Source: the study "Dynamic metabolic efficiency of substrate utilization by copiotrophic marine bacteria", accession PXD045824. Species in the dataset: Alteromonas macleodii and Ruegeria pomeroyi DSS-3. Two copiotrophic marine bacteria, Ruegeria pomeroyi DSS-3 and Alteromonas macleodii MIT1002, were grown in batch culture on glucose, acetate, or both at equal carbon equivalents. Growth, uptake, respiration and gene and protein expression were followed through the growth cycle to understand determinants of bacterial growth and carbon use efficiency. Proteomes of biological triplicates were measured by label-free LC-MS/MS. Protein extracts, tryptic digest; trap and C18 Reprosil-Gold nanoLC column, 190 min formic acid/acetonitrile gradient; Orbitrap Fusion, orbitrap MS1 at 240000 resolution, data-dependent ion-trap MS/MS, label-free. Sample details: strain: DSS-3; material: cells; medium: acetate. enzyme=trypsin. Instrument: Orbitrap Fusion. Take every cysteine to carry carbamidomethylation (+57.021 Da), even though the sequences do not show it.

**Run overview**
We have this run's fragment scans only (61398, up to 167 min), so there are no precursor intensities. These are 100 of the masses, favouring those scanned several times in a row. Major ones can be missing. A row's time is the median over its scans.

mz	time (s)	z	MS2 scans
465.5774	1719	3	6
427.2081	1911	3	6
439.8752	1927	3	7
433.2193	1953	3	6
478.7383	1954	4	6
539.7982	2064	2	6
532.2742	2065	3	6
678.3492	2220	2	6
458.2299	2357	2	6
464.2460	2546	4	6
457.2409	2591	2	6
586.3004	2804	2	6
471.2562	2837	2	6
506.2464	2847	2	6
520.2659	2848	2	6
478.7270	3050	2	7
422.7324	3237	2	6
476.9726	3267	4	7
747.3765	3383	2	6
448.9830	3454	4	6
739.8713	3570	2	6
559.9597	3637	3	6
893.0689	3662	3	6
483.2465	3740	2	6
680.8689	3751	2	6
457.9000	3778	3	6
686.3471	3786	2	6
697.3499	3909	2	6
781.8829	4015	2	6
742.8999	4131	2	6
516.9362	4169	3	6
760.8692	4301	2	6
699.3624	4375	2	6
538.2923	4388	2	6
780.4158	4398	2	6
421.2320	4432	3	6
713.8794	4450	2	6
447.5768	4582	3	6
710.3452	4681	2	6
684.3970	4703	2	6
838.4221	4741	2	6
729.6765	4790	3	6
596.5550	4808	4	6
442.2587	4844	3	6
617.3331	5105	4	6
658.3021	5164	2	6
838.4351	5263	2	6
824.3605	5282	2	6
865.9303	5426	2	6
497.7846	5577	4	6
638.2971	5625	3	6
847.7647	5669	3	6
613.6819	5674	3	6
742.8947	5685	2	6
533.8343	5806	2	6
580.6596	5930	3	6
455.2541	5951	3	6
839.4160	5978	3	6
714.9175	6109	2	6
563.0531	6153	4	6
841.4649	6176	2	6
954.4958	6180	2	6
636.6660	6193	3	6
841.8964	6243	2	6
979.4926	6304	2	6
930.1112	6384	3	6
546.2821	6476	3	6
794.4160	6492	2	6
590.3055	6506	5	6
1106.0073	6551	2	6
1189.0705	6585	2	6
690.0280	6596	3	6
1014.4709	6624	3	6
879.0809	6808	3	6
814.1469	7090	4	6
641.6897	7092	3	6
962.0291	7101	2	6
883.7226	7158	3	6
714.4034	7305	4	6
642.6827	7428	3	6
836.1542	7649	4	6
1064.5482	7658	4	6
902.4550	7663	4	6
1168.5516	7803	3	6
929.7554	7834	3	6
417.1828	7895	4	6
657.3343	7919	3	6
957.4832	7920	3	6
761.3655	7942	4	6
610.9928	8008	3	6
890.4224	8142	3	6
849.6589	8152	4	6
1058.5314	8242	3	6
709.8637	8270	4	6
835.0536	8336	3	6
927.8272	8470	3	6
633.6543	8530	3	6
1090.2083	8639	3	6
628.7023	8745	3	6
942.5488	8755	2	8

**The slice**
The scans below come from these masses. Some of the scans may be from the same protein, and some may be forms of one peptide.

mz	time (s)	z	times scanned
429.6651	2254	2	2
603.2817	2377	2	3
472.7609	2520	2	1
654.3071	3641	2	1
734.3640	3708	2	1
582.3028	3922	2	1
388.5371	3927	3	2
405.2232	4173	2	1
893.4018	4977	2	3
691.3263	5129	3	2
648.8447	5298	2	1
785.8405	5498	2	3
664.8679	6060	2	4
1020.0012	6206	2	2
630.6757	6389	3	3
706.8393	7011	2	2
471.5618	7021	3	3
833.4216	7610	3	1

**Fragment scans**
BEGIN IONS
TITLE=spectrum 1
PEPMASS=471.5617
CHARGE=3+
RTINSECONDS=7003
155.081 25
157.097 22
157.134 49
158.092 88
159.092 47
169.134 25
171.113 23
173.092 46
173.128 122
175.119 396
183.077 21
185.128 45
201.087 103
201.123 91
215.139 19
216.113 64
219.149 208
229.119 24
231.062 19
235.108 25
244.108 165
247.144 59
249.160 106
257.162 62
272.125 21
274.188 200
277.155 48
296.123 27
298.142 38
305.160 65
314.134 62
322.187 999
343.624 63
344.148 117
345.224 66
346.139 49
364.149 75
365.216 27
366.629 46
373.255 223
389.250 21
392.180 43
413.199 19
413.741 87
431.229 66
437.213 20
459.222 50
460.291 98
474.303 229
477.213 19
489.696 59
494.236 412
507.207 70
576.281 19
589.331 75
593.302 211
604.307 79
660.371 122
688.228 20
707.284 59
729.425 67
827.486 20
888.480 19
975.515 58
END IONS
Peptide: EAYIDDLVGDFR
Estimated confidence: near certain, 99%
Protein: Phosphomannomutase/phosphoglucomutase (algC, Q5LUV6)
Ions assigned: 157.097 (internal VG) | 158.092 (y1-NH3) | 173.092 (a2) | 175.119 (y1) | 183.077 (b2-H2O) | 201.087 (b2) | 201.123 (internal ID-CO) | 229.119 (internal ID) | 231.062 (internal DD) | 235.108 (internal AY) | 249.160 (internal YI-CO) | 272.125 (internal VGD) | 277.155 (internal YI) | 305.160 (y2-NH3) | 322.187 (y2) | 346.139 (b3-H2O) | 364.149 (b3) | 392.180 (internal YID) | 437.213 (y3) | 459.222 (b4-H2O) | 477.213 (y4-NH3) | 494.236 (y4) | 507.207 (internal YIDD) | 576.281 (y5-NH3) | 593.302 (y5) | 707.284 (b6)

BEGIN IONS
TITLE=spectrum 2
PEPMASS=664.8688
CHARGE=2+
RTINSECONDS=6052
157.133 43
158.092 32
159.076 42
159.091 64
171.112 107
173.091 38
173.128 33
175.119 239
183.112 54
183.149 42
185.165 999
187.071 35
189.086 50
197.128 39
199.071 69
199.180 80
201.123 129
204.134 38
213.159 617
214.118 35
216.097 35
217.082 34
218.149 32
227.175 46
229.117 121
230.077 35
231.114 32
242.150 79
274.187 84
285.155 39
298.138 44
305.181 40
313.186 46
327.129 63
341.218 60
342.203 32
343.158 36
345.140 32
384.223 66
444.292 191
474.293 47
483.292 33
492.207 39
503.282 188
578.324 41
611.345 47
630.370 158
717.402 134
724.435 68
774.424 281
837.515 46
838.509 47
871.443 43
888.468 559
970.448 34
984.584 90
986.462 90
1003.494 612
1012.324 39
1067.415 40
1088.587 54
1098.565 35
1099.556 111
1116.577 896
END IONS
Peptide: VILDNGSWGLVR
Estimated confidence: near certain, 99%
Protein: Phosphomannomutase/phosphoglucomutase (algC, Q5LUV6)
Ions assigned: 158.092 (y1-NH3) | 159.091 (Imm-W) | 171.112 (internal GL) | 175.119 (y1) | 185.165 (a2) | 199.180 (internal IL-CO) | 201.123 (internal LD-CO) | 213.159 (b2) | 227.175 (internal IL) | 229.117 (internal LD) | 230.077 (internal DN) | 274.187 (y2) | 342.203 (internal ILD) | 343.158 (internal LDN) | 444.292 (y4) | 630.370 (y5) | 717.402 (y6) | 774.424 (y7) | 871.443 (y8-NH3) | 888.468 (y8) | 986.462 (y9-NH3) | 1003.494 (y9) | 1098.565 (y10-H2O) | 1099.556 (y10-NH3) | 1116.577 (y10)
Likely also present: DTQFILHDVLK, charge 2, m/z 664.86; its peaks: 217.082 (b2) | 345.140 (b3) | 474.293 (y4) | 492.207 (b4) | 724.435 (y6) | 837.515 (y7) | 984.584 (y8)

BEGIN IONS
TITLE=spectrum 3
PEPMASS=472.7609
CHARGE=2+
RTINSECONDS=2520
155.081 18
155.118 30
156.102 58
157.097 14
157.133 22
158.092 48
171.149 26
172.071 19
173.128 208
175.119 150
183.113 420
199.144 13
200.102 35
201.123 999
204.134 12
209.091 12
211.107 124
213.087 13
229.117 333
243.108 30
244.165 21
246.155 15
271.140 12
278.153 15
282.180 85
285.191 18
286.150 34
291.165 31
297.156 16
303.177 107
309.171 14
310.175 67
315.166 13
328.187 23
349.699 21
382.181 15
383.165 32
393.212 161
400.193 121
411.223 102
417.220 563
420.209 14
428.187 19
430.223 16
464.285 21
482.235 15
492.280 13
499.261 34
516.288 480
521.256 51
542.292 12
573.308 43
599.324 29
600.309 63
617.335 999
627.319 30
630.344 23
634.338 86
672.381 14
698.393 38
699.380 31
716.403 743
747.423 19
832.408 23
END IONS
Peptide: EVVTVNGAR
Estimated confidence: near certain, 99%
Protein: Phosphomannomutase/phosphoglucomutase (algC, Q5LUV6)
Ions assigned: 158.092 (y1-NH3) | 171.149 (internal VV-CO) | 172.071 (internal NG) | 175.119 (y1) | 199.144 (internal VV) | 201.123 (a2) | 211.107 (b2-H2O) | 229.117 (b2) | 243.108 (internal NGA) | 246.155 (y2) | 271.140 (internal VNG) | 286.150 (y3-NH3) | 297.156 (internal TVN-H2O) | 303.177 (y3) | 309.171 (y6^2+) | 310.175 (b3-H2O) | 315.166 (internal TVN) | 328.187 (b3) | 349.699 (y7-H2O^2+) | 400.193 (y4-NH3) | 411.223 (b4-H2O) | 417.220 (y4) | 499.261 (y5-NH3) | 516.288 (y5) | 599.324 (y6-H2O) | 600.309 (y6-NH3) | 617.335 (y6) | 698.393 (y7-H2O) | 716.403 (y7)

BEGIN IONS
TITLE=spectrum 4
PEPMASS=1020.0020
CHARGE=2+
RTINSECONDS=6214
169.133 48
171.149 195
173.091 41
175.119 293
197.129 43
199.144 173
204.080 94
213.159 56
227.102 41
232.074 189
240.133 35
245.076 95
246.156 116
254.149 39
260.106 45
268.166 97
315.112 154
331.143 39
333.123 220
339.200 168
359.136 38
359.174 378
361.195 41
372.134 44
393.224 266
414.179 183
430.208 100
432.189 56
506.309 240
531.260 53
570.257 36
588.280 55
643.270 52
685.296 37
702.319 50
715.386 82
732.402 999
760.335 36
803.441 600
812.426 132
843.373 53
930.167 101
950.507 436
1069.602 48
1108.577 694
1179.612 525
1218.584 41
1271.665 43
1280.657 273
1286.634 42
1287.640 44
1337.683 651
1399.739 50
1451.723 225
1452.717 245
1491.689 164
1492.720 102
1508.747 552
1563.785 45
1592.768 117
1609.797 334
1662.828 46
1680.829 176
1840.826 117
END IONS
Peptide: VVCATGNGTASAFAPEIFAR
Estimated confidence: near certain, 99%
Protein: Phosphomannomutase/phosphoglucomutase (algC, Q5LUV6)
Ions assigned: 171.149 (a2) | 173.091 (internal AT) | 175.119 (y1) | 199.144 (b2) | 204.080 (internal CA-CO) | 227.102 (internal PE) | 232.074 (internal CA) | 246.156 (y2) | 260.106 (internal VC) | 315.112 (internal CAT-H2O) | 331.143 (internal VCA) | 333.123 (internal CAT) | 359.174 (b3) | 393.224 (y3) | 430.208 (b4) | 432.189 (internal VCAT) | 506.309 (y4) | 531.260 (b5) | 588.280 (b6) | 685.296 (b7-NH3) | 702.319 (b7) | 732.402 (y6) | 803.441 (y7) | 843.373 (b9-NH3) | 950.507 (y8) | 1108.577 (y10) | 1179.612 (y11) | 1280.657 (y12) | 1337.683 (y13) | 1451.723 (y14) | 1452.717 (y14 M+1) | 1508.747 (y15) | 1592.768 (y16-NH3) | 1609.797 (y16) | 1662.828 (y17-H2O) | 1680.829 (y17)

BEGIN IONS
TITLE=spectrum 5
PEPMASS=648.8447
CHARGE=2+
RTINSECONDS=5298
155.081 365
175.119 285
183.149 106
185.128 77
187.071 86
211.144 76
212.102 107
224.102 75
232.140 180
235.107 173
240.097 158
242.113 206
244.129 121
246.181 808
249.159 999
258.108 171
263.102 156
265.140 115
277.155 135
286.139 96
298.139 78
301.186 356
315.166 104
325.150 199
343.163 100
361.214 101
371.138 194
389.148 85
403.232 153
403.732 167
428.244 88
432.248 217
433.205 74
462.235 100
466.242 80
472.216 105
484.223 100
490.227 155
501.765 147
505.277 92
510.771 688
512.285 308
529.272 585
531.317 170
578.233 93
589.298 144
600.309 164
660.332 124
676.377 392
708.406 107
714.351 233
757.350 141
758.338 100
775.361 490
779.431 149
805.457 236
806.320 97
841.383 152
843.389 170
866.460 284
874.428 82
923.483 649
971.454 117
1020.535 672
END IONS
Peptide: LYPGSTFVADVK
Estimated confidence: near certain, 99%
Protein: Phosphomannomutase/phosphoglucomutase (algC, Q5LUV6)
Ions assigned: 224.102 (internal PGS-H2O) | 242.113 (internal PGS) | 246.181 (y2) | 249.159 (a2) | 277.155 (b2) | 286.139 (internal VAD) | 343.163 (internal PGST) | 432.248 (y4) | 490.227 (internal PGSTF) | 501.765 (y10-H2O^2+) | 510.771 (y10^2+) | 531.317 (y5) | 589.298 (internal PGSTFV) | 779.431 (y7) | 866.460 (y8) | 923.483 (y9) | 1020.535 (y10)
Likely also present: EQMILAGVEGAENAPAEGR, charge 3, m/z 647.98; its peaks: 175.119 (y1) | 232.140 (y2) | 258.108 (b2) | 389.148 (b3) | 529.272 (y5) | 600.309 (y6) | 714.351 (y7) | 971.454 (y10)

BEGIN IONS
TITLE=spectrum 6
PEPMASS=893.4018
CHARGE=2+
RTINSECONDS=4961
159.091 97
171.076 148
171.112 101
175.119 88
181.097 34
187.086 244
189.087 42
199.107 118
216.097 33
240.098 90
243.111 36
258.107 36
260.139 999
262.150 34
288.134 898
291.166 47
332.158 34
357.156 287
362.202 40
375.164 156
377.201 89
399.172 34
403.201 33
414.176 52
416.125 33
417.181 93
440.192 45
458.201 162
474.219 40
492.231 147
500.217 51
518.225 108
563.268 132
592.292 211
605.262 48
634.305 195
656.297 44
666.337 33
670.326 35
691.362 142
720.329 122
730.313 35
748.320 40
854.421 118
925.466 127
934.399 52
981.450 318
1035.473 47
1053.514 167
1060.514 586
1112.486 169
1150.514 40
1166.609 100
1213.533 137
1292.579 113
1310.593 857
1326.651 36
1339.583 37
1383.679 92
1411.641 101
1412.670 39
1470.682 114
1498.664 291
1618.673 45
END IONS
Peptide: TWSTPTMSPYAADTEK
Estimated confidence: near certain, 99%
Protein: Phosphomannomutase/phosphoglucomutase (algC, Q5LUV6)
Ions assigned: 159.091 (Imm-W) | 171.112 (internal TP-CO) | 181.097 (internal TP-H2O) | 199.107 (internal TP) | 258.107 (internal AAD) | 260.139 (a2) | 288.134 (b2) | 332.158 (internal PYA) | 357.156 (b3-H2O) | 375.164 (b3) | 377.201 (y3) | 417.181 (internal PTMS) | 458.201 (b4-H2O) | 474.219 (y4-H2O) | 492.231 (y4) | 518.225 (internal PYAAD) | 563.268 (y5) | 634.305 (y6) | 656.297 (b6-H2O) | 981.450 (y9) | 1112.486 (y10) | 1213.533 (y11) | 1292.579 (y12-H2O) | 1310.593 (y12) | 1411.641 (y13) | 1498.664 (y14)
Likely also present: TSQSGCIQAYVTEASGK, charge 2, m/z 893.91; its peaks: 189.087 (b2) | 291.166 (y3) | 362.202 (y4) | 592.292 (y6) | 691.362 (y7) | 854.421 (y8) | 925.466 (y9) | 1053.514 (y10) | 1166.609 (y11) | 1470.682 (y14)

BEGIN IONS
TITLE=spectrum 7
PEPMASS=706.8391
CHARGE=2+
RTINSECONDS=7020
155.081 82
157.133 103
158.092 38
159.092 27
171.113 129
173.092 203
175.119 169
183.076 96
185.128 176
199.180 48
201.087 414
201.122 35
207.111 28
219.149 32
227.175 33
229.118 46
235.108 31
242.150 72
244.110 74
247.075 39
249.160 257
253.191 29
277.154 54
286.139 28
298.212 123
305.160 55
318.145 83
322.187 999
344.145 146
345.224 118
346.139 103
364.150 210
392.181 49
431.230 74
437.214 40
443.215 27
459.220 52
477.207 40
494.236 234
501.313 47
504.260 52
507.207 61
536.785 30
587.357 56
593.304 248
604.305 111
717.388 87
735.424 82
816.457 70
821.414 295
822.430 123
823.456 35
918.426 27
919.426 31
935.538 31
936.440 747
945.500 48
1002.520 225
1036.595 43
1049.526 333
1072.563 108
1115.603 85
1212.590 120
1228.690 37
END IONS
Same neutral mass as scan 1, at another charge and at about the same time. The peaks in common include that scan's b2, b3, y1, y2, y3, y4 and y5.
Peptide: EAYIDDLVGDFR
Estimated confidence: near certain, 99%
Protein: Phosphomannomutase/phosphoglucomutase (algC, Q5LUV6)
Ions assigned: 158.092 (y1-NH3) | 173.092 (a2) | 175.119 (y1) | 183.076 (b2-H2O) | 201.087 (b2) | 201.122 (internal ID-CO) | 207.111 (internal AY-CO) | 229.118 (internal ID) | 235.108 (internal AY) | 249.160 (internal YI-CO) | 277.154 (internal YI) | 305.160 (y2-NH3) | 322.187 (y2) | 344.145 (internal IDD) | 346.139 (b3-H2O) | 364.150 (b3) | 392.181 (internal YID) | 437.214 (y3) | 443.215 (internal DDLV) | 459.220 (b4-H2O) | 477.207 (y4-NH3) | 494.236 (y4) | 507.207 (internal YIDD) | 593.304 (y5) | 821.414 (y7) | 918.426 (y8-H2O) | 919.426 (y8-H2O M+1) | 936.440 (y8) | 1049.526 (y9) | 1212.590 (y10)

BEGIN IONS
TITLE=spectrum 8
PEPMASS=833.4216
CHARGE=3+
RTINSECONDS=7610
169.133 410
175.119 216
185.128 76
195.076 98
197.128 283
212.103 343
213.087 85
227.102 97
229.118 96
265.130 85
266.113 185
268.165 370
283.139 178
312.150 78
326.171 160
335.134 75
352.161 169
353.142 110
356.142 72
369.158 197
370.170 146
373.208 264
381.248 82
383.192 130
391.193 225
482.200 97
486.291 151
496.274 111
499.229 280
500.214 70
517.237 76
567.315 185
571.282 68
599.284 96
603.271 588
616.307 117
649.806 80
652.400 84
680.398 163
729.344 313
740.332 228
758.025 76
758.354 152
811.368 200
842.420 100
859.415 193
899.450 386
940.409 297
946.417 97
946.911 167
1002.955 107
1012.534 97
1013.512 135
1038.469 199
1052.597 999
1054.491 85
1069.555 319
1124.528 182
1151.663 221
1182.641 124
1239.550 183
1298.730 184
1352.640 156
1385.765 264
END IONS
Peptide: YPEEINLPGMTALGLGLGTQMHR
Estimated confidence: very likely, 90%
Protein: Phosphomannomutase/phosphoglucomutase (algC, Q5LUV6)
Ions assigned: 175.119 (y1) | 571.282 (y4) | 729.344 (y6) | 842.420 (y7) | 859.415 (b7) | 899.450 (y8) | 1012.534 (y9) | 1069.555 (y10) | 1182.641 (y11)

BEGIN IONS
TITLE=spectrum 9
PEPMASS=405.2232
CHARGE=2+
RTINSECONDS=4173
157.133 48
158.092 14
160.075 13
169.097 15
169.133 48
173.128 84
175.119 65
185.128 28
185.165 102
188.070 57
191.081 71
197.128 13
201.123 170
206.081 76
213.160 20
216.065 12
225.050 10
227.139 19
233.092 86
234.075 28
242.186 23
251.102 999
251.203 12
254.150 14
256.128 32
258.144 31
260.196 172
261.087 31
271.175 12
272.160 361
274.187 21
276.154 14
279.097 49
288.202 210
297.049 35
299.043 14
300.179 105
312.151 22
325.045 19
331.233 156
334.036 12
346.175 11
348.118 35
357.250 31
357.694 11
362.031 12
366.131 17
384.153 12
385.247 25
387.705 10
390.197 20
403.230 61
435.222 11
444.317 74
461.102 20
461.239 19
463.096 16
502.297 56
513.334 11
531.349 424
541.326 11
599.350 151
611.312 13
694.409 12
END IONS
Peptide: DYSLAIK
Estimated confidence: near certain, 99%
Protein: Phosphomannomutase/phosphoglucomutase (algC, Q5LUV6)
Ions assigned: 157.133 (internal LA-CO) | 173.128 (internal SL-CO) | 185.128 (internal LA) | 201.123 (internal SL) | 242.186 (y2-H2O) | 251.102 (a2) | 254.150 (internal SLA-H2O) | 260.196 (y2) | 261.087 (b2-H2O) | 272.160 (internal SLA) | 279.097 (b2) | 331.233 (y3) | 348.118 (b3-H2O) | 366.131 (b3) | 435.222 (internal YSLA) | 444.317 (y4) | 513.334 (y5-H2O) | 531.349 (y5) | 694.409 (y6)

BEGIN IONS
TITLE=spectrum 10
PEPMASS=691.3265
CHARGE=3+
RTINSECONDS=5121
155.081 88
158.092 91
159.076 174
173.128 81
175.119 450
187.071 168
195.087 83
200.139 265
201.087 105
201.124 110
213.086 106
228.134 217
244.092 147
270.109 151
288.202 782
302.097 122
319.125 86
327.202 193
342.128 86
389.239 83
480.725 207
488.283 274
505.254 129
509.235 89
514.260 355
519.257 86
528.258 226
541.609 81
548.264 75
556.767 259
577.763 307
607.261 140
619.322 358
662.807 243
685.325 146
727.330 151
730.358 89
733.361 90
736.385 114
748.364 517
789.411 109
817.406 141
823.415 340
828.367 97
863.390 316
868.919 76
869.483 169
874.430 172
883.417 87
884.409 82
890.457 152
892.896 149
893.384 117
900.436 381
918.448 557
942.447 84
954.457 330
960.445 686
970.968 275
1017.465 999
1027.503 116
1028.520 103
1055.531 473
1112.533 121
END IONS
Peptide: MGFDRPLTHGPDEMAELR
Estimated confidence: near certain, 99%
Protein: Phosphomannomutase/phosphoglucomutase (algC, Q5LUV6)
Ions assigned: 155.081 (internal GP) | 158.092 (y1-NH3) | 175.119 (y1) | 195.087 (internal HG) | 201.087 (internal AE) | 213.086 (internal PD) | 270.109 (internal GPD) | 288.202 (y2) | 342.128 (internal PDE) | 480.725 (y8^2+) | 488.283 (y4) | 509.235 (y9^2+) | 519.257 (b9-H2O^2+) | 528.258 (b9^2+) | 556.767 (b10^2+) | 577.763 (y10^2+) | 607.261 (b5) | 619.322 (y5) | 662.807 (b12^2+) | 685.325 (parent-H2O^3+) | 727.330 (b13^2+) | 730.358 (y6-H2O) | 733.361 (y13^2+) | 748.364 (y6) | 789.411 (a7) | 817.406 (b7) | 828.367 (b15^2+) | 863.390 (y7) | 868.919 (y15^2+) | 890.457 (a8) | 892.896 (b16^2+) | 900.436 (b8-H2O) | 918.448 (b8) | 942.447 (y16^2+) | 960.445 (y8) | 970.968 (y17^2+) | 1017.465 (y9) | 1112.533 (b10)
Likely also present: DADQMSFAEIEK, charge 2, m/z 692.31; its peaks: 187.071 (b2) | 302.097 (b3) | 389.239 (y3) | 736.385 (y6) | 823.415 (y7) | 954.457 (y8)

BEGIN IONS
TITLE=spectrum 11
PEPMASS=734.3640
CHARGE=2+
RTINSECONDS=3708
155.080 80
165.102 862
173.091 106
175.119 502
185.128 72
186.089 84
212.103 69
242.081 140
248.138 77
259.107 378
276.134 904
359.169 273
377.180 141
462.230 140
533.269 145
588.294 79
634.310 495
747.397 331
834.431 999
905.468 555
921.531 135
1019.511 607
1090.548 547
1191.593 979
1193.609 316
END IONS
Peptide: FQTANASLTASAER as its M+1 isotope
Estimated confidence: very likely, 90%
Protein: Type I secretion outer membrane protein, TolC family (SPO1240, Q5LU19)
Ions assigned: 155.080 (internal TA-H2O) | 173.091 (internal TA) | 175.119 (y1) | 186.089 (internal AN) | 248.138 (a2) | 259.107 (b2-NH3) | 276.134 (b2) | 359.169 (b3-H2O) | 377.180 (b3) | 462.230 (y4) | 533.269 (y5) | 634.310 (y6) | 747.397 (y7) | 834.431 (y8) | 905.468 (y9) | 1019.511 (y10) | 1090.548 (y11) | 1191.593 (y12)

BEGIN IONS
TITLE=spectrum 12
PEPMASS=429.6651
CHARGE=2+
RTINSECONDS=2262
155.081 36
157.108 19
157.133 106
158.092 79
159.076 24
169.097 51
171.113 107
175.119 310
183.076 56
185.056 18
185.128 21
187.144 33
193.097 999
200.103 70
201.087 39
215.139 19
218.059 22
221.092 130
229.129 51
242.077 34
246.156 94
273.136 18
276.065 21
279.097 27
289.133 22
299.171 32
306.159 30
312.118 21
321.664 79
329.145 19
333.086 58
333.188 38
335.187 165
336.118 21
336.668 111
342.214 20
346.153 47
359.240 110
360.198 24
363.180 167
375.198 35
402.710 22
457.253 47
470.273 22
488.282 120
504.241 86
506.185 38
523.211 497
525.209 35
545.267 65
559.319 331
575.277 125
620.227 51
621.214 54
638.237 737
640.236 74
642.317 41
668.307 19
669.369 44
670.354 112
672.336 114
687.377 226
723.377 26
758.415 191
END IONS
Peptide: GYDCGMR
Estimated confidence: near certain, 99%
Protein: Phosphomannomutase/phosphoglucomutase (algC, Q5LUV6)
Ions assigned: 157.108 (y1-H2O) | 158.092 (y1-NH3) | 175.119 (y1) | 193.097 (a2) | 218.059 (internal CG) | 221.092 (b2) | 276.065 (internal DC) | 279.097 (internal YD) | 289.133 (y2-NH3) | 306.159 (y2) | 333.086 (internal DCG) | 336.118 (b3) | 346.153 (y3-NH3) | 363.180 (y3) | 506.185 (y4-NH3) | 523.211 (y4) | 620.227 (y5-H2O) | 621.214 (y5-NH3) | 638.237 (y5)
Likely also present: VAQAELAR, charge 2, m/z 429.25; its peaks: 171.113 (b2) | 246.156 (y2) | 299.171 (b3) | 359.240 (y3) | 488.282 (y4) | 559.319 (y5) | 687.377 (y6) | 758.415 (y7)

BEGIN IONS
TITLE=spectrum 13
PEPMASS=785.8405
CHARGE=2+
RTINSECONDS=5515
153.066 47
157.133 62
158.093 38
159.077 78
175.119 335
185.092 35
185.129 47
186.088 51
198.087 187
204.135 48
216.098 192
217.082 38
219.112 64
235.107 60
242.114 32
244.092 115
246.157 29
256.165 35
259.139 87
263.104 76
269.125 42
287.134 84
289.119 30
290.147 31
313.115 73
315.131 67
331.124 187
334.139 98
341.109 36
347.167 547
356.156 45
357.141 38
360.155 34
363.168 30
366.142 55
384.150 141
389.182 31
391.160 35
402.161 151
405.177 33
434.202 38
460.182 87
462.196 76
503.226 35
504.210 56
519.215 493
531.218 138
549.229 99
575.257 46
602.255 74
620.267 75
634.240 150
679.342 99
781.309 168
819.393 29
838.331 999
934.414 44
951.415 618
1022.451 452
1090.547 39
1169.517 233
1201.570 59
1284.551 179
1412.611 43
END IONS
Peptide: ASGADFALGFDGDGDR
Estimated confidence: near certain, 99%
Protein: Phosphomannomutase/phosphoglucomutase (algC, Q5LUV6)
Ions assigned: 157.133 (internal AL-CO) | 158.093 (y1-NH3) | 159.077 (b2) | 175.119 (y1) | 185.129 (internal AL) | 198.087 (b3-H2O) | 216.098 (b3) | 219.112 (internal FA) | 235.107 (internal DF-CO) | 244.092 (internal GAD) | 259.139 (a4) | 263.104 (internal DF) | 269.125 (b4-H2O) | 287.134 (b4) | 290.147 (y2) | 331.124 (internal SGAD) | 334.139 (internal ADF) | 347.167 (y3) | 384.150 (b5-H2O) | 391.160 (internal GADF) | 402.161 (b5) | 405.177 (internal ADFA) | 462.196 (y4) | 519.215 (y5) | 531.218 (b6-H2O) | 549.229 (b6) | 602.255 (b7-H2O) | 620.267 (b7) | 634.240 (y6) | 781.309 (y7) | 838.331 (y8) | 951.415 (y9) | 1022.451 (y10) | 1169.517 (y11) | 1284.551 (y12) | 1412.611 (y14)

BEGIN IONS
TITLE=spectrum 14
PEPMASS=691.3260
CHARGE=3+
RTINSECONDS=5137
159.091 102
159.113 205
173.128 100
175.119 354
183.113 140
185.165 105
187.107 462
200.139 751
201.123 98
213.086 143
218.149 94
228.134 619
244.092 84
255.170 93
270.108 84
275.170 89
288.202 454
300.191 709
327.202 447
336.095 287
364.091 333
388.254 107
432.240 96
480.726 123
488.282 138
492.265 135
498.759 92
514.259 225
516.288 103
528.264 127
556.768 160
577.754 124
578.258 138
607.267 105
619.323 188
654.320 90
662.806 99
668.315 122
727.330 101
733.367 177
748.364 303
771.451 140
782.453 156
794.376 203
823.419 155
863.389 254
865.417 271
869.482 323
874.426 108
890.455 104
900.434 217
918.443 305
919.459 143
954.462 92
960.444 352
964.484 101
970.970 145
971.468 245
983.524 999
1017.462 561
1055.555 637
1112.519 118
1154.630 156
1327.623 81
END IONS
Same precursor as scan 10 and at about the same time. Shared peaks include that scan's y5, y6, y7, y8, y8^2+, y9, y13^2+ and y17^2+.
Peptide: MGFDRPLTHGPDEMAELR
Estimated confidence: near certain, 99%
Protein: Phosphomannomutase/phosphoglucomutase (algC, Q5LUV6)
Ions assigned: 175.119 (y1) | 270.108 (internal GPD) | 288.202 (y2) | 480.726 (y8^2+) | 488.282 (y4) | 528.264 (b9^2+) | 556.768 (b10^2+) | 607.267 (b5) | 619.323 (y5) | 662.806 (b12^2+) | 727.330 (b13^2+) | 733.367 (y13^2+) | 748.364 (y6) | 863.389 (y7) | 890.455 (a8) | 900.434 (b8-H2O) | 918.443 (b8) | 960.444 (y8) | 970.970 (y17^2+) | 971.468 (y17^2+ M+1) | 1017.462 (y9) | 1112.519 (b10)
Likely also present: SVLVPDAAIAAAQR, charge 2, m/z 691.39; its peaks: 187.107 (b2) | 300.191 (b3) | 516.288 (y5) | 771.451 (y8) | 983.524 (y10)

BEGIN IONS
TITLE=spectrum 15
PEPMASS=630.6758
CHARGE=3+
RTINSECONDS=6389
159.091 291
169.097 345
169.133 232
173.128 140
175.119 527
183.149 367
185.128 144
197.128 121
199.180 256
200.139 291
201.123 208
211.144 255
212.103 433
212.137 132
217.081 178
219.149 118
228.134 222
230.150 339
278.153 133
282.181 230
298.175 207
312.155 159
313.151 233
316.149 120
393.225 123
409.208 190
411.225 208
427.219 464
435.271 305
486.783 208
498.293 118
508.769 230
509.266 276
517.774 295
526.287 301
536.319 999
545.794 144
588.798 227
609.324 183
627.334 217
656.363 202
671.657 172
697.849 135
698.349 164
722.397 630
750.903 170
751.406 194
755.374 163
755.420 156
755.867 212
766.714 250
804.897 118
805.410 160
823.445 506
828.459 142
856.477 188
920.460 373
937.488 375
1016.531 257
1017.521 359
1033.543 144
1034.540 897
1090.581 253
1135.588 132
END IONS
Peptide: TKPLSEVTPNTWTFLR
Estimated confidence: near certain, 99%
Protein: Phosphomannomutase/phosphoglucomutase (algC, Q5LUV6)
Ions assigned: 159.091 (Imm-W) | 173.128 (internal LS-CO) | 175.119 (y1) | 183.149 (internal PL-CO) | 201.123 (internal LS) | 211.144 (internal PL) | 212.103 (internal PN) | 212.137 (b2-H2O) | 217.081 (internal SE) | 230.150 (b2) | 298.175 (internal PLS) | 313.151 (internal TPN) | 316.149 (internal SEV) | 427.219 (internal PLSE) | 435.271 (y3) | 508.769 (y8-H2O^2+) | 509.266 (y8-NH3^2+) | 517.774 (y8^2+) | 526.287 (internal PLSEV) | 536.319 (y4) | 609.324 (y10-NH3^2+) | 627.334 (internal PLSEVT) | 656.363 (b6) | 722.397 (y5) | 823.445 (y6) | 856.477 (b8) | 920.460 (y7-NH3) | 937.488 (y7) | 1016.531 (y8-H2O) | 1017.521 (y8-NH3) | 1034.540 (y8) | 1135.588 (y9)

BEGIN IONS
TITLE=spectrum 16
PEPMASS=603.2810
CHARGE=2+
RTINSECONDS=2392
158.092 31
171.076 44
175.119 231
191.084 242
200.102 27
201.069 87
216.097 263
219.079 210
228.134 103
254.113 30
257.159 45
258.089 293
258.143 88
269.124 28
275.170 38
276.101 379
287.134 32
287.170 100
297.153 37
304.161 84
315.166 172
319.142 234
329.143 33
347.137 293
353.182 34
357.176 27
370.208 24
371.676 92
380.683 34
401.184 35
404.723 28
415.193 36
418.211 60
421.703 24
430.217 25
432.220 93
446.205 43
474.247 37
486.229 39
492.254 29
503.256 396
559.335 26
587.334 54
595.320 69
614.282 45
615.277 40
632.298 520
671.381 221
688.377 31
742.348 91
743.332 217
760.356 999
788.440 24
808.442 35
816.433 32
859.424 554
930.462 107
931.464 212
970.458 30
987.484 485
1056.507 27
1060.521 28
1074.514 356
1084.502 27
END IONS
Peptide: MSGAVQEAQER
Estimated confidence: near certain, 99%
Protein: Uncharacterized protein (SPO2779, Q5LPS0)
Ions assigned: 158.092 (y1-NH3) | 175.119 (y1) | 191.084 (a2) | 200.102 (internal AQ) | 201.069 (b2-H2O) | 216.097 (internal SGA) | 219.079 (b2) | 228.134 (internal VQ) | 258.089 (b3-H2O) | 276.101 (b3) | 287.134 (y2-NH3) | 304.161 (y2) | 315.166 (internal SGAV) | 319.142 (a4) | 329.143 (internal QEA) | 347.137 (b4) | 357.176 (internal VQE) | 371.676 (y6-H2O^2+) | 380.683 (y6^2+) | 415.193 (y3-NH3) | 418.211 (a5) | 421.703 (y7-NH3^2+) | 430.217 (y7^2+) | 432.220 (y3) | 446.205 (b5) | 486.229 (y4-NH3) | 503.256 (y4) | 614.282 (y5-H2O) | 615.277 (y5-NH3) | 632.298 (y5) | 742.348 (y6-H2O) | 743.332 (y6-NH3) | 760.356 (y6) | 859.424 (y7) | 930.462 (y8) | 970.458 (y9-NH3) | 987.484 (y9) | 1056.507 (y10-H2O) | 1074.514 (y10)

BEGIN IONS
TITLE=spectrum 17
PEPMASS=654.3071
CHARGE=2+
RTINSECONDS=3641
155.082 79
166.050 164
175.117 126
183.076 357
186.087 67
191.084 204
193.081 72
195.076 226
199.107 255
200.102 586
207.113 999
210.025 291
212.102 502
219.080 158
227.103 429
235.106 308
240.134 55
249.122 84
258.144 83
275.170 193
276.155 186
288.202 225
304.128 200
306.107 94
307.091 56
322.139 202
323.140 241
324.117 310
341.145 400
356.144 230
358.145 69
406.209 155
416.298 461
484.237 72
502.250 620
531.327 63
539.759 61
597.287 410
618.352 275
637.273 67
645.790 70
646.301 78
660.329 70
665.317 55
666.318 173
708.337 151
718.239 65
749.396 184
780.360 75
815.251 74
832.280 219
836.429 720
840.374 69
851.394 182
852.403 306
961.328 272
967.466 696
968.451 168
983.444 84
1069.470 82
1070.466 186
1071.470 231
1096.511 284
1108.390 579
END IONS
Peptide: NPEMSMSDLRK
Estimated confidence: near certain, 99%
Protein: Phosphomannomutase/phosphoglucomutase (algC, Q5LUV6)
Ions assigned: 195.076 (b2-NH3) | 212.102 (b2) | 324.117 (b3-NH3) | 341.145 (b3) | 358.145 (internal PEM) | 416.298 (y3) | 484.237 (y8^2+) | 531.327 (y4) | 539.759 (y9-H2O^2+) | 597.287 (y10^2+) | 618.352 (y5) | 645.790 (parent-NH3^2+) | 749.396 (y6) | 836.429 (y7) | 967.466 (y8) | 1096.511 (y9)

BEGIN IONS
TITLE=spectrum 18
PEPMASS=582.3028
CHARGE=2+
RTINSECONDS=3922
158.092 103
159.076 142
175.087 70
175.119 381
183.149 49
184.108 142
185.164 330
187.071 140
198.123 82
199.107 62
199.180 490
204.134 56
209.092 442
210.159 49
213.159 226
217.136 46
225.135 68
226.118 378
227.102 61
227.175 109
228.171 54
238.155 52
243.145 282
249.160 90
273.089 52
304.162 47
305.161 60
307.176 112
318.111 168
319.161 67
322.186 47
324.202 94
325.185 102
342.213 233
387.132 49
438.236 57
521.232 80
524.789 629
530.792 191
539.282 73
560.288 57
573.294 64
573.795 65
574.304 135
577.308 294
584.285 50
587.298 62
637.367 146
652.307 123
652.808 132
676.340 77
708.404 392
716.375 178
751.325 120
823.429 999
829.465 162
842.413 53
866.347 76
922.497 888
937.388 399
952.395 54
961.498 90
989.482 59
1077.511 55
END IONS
Peptide: DAMIRPTGFR
Estimated confidence: near certain, 99%
Protein: Phosphomannomutase/phosphoglucomutase (algC, Q5LUV6)
Ions assigned: 158.092 (y1-NH3) | 159.076 (a2) | 175.119 (y1) | 187.071 (b2) | 305.161 (y2-NH3) | 318.111 (b3) | 322.186 (y2) | 524.789 (y9^2+) | 573.294 (parent-H2O^2+) | 573.795 (parent-NH3^2+) | 577.308 (y5) | 587.298 (b5) | 829.465 (y7-NH3) | 842.413 (b8) | 989.482 (b9)
Likely also present: NKVDATLTFR, charge 2, m/z 582.82; its peaks: 243.145 (b2) | 342.213 (b3) | 637.367 (y5) | 708.404 (y6) | 823.429 (y7) | 922.497 (y8)

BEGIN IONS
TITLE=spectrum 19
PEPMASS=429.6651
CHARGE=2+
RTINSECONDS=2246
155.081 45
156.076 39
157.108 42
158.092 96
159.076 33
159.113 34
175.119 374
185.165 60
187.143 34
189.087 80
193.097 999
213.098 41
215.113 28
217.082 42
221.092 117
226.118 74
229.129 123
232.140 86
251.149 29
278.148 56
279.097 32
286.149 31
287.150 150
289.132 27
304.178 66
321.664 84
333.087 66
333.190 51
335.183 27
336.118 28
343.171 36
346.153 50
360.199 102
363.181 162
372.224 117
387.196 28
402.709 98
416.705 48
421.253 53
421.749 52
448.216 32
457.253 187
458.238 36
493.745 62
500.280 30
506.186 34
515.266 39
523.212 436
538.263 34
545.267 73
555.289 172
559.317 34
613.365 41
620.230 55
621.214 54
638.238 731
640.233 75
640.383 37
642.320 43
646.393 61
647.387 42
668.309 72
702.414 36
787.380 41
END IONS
The same precursor as scan 12 and at about the same time. Shared peaks include scan 12's b2, b3, y1, y3, y4 and y5.
Peptide: GYDCGMR
Estimated confidence: near certain, 99%
Protein: Phosphomannomutase/phosphoglucomutase (algC, Q5LUV6)
Ions assigned: 157.108 (y1-H2O) | 158.092 (y1-NH3) | 175.119 (y1) | 193.097 (a2) | 221.092 (b2) | 279.097 (internal YD) | 289.132 (y2-NH3) | 333.087 (internal DCG) | 336.118 (b3) | 346.153 (y3-NH3) | 363.181 (y3) | 506.186 (y4-NH3) | 523.212 (y4) | 620.230 (y5-H2O) | 621.214 (y5-NH3) | 638.238 (y5)

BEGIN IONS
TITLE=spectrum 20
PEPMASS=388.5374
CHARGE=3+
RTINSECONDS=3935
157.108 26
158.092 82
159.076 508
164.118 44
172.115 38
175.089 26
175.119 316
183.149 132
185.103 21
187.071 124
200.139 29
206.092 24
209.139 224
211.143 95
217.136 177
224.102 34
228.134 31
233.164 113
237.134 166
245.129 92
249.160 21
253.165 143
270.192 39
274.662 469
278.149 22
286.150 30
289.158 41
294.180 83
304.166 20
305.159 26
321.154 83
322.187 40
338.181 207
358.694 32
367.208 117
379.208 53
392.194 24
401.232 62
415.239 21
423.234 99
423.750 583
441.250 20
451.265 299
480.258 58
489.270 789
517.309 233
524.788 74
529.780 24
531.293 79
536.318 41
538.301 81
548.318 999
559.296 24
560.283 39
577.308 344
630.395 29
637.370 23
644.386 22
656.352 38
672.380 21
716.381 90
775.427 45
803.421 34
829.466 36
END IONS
Same neutral mass as scan 18, at another charge and at about the same time. Shared peaks include scan 18's b2, y1, y2, y5 and y9^2+.
Peptide: DAMIRPTGFR
Estimated confidence: near certain, 99%
Protein: Phosphomannomutase/phosphoglucomutase (algC, Q5LUV6)
Ions assigned: 157.108 (y1-H2O) | 158.092 (y1-NH3) | 159.076 (a2) | 175.119 (y1) | 187.071 (b2) | 270.192 (internal IR) | 289.158 (y5^2+) | 305.159 (y2-NH3) | 322.187 (y2) | 358.694 (y6-NH3^2+) | 367.208 (y6^2+) | 379.208 (y3) | 401.232 (internal MIR) | 415.239 (y7-NH3^2+) | 423.750 (y7^2+) | 480.258 (y4) | 489.270 (y8^2+) | 524.788 (y9^2+) | 559.296 (y5-H2O) | 560.283 (y5-NH3) | 577.308 (y5) | 716.381 (y6-NH3) | 829.466 (y7-NH3)

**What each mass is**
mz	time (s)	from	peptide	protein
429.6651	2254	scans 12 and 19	GYDCGMR	algC
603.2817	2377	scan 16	MSGAVQEAQER	Uncharacterized protein (Q5LPS0)
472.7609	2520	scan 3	EVVTVNGAR	algC
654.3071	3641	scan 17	NPEMSMSDLRK	algC
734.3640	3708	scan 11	FQTANASLTASAER as its M+1 isotope	Type I secretion outer membrane protein, TolC family (Q5LU19)
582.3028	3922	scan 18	DAMIRPTGFR	algC
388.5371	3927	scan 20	DAMIRPTGFR	algC
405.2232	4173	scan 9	DYSLAIK	algC
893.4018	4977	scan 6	TWSTPTMSPYAADTEK	algC
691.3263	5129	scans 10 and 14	MGFDRPLTHGPDEMAELR	algC
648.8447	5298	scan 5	LYPGSTFVADVK	algC
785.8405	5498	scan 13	ASGADFALGFDGDGDR	algC
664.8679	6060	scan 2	VILDNGSWGLVR	algC
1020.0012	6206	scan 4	VVCATGNGTASAFAPEIFAR	algC
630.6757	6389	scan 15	TKPLSEVTPNTWTFLR	algC
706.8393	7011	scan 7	EAYIDDLVGDFR	algC
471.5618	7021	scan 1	EAYIDDLVGDFR	algC
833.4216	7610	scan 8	YPEEINLPGMTALGLGLGTQMHR	algC

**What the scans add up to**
- Scans 1, 2, 3, 4, 5, 6, 7, 8, 9, 10, 12, 13, 14, 15, 17, 18, 19 and 20: 14 peptides of Phosphomannomutase/phosphoglucomutase (algC, Q5LUV6). These scans cover residues 2-27, 35-57, 72-78, 132-149, 173-184, 191-210, 248-263, 290-301, 357-363, 375-385, 390-405 and 433-453 of its 498 residues.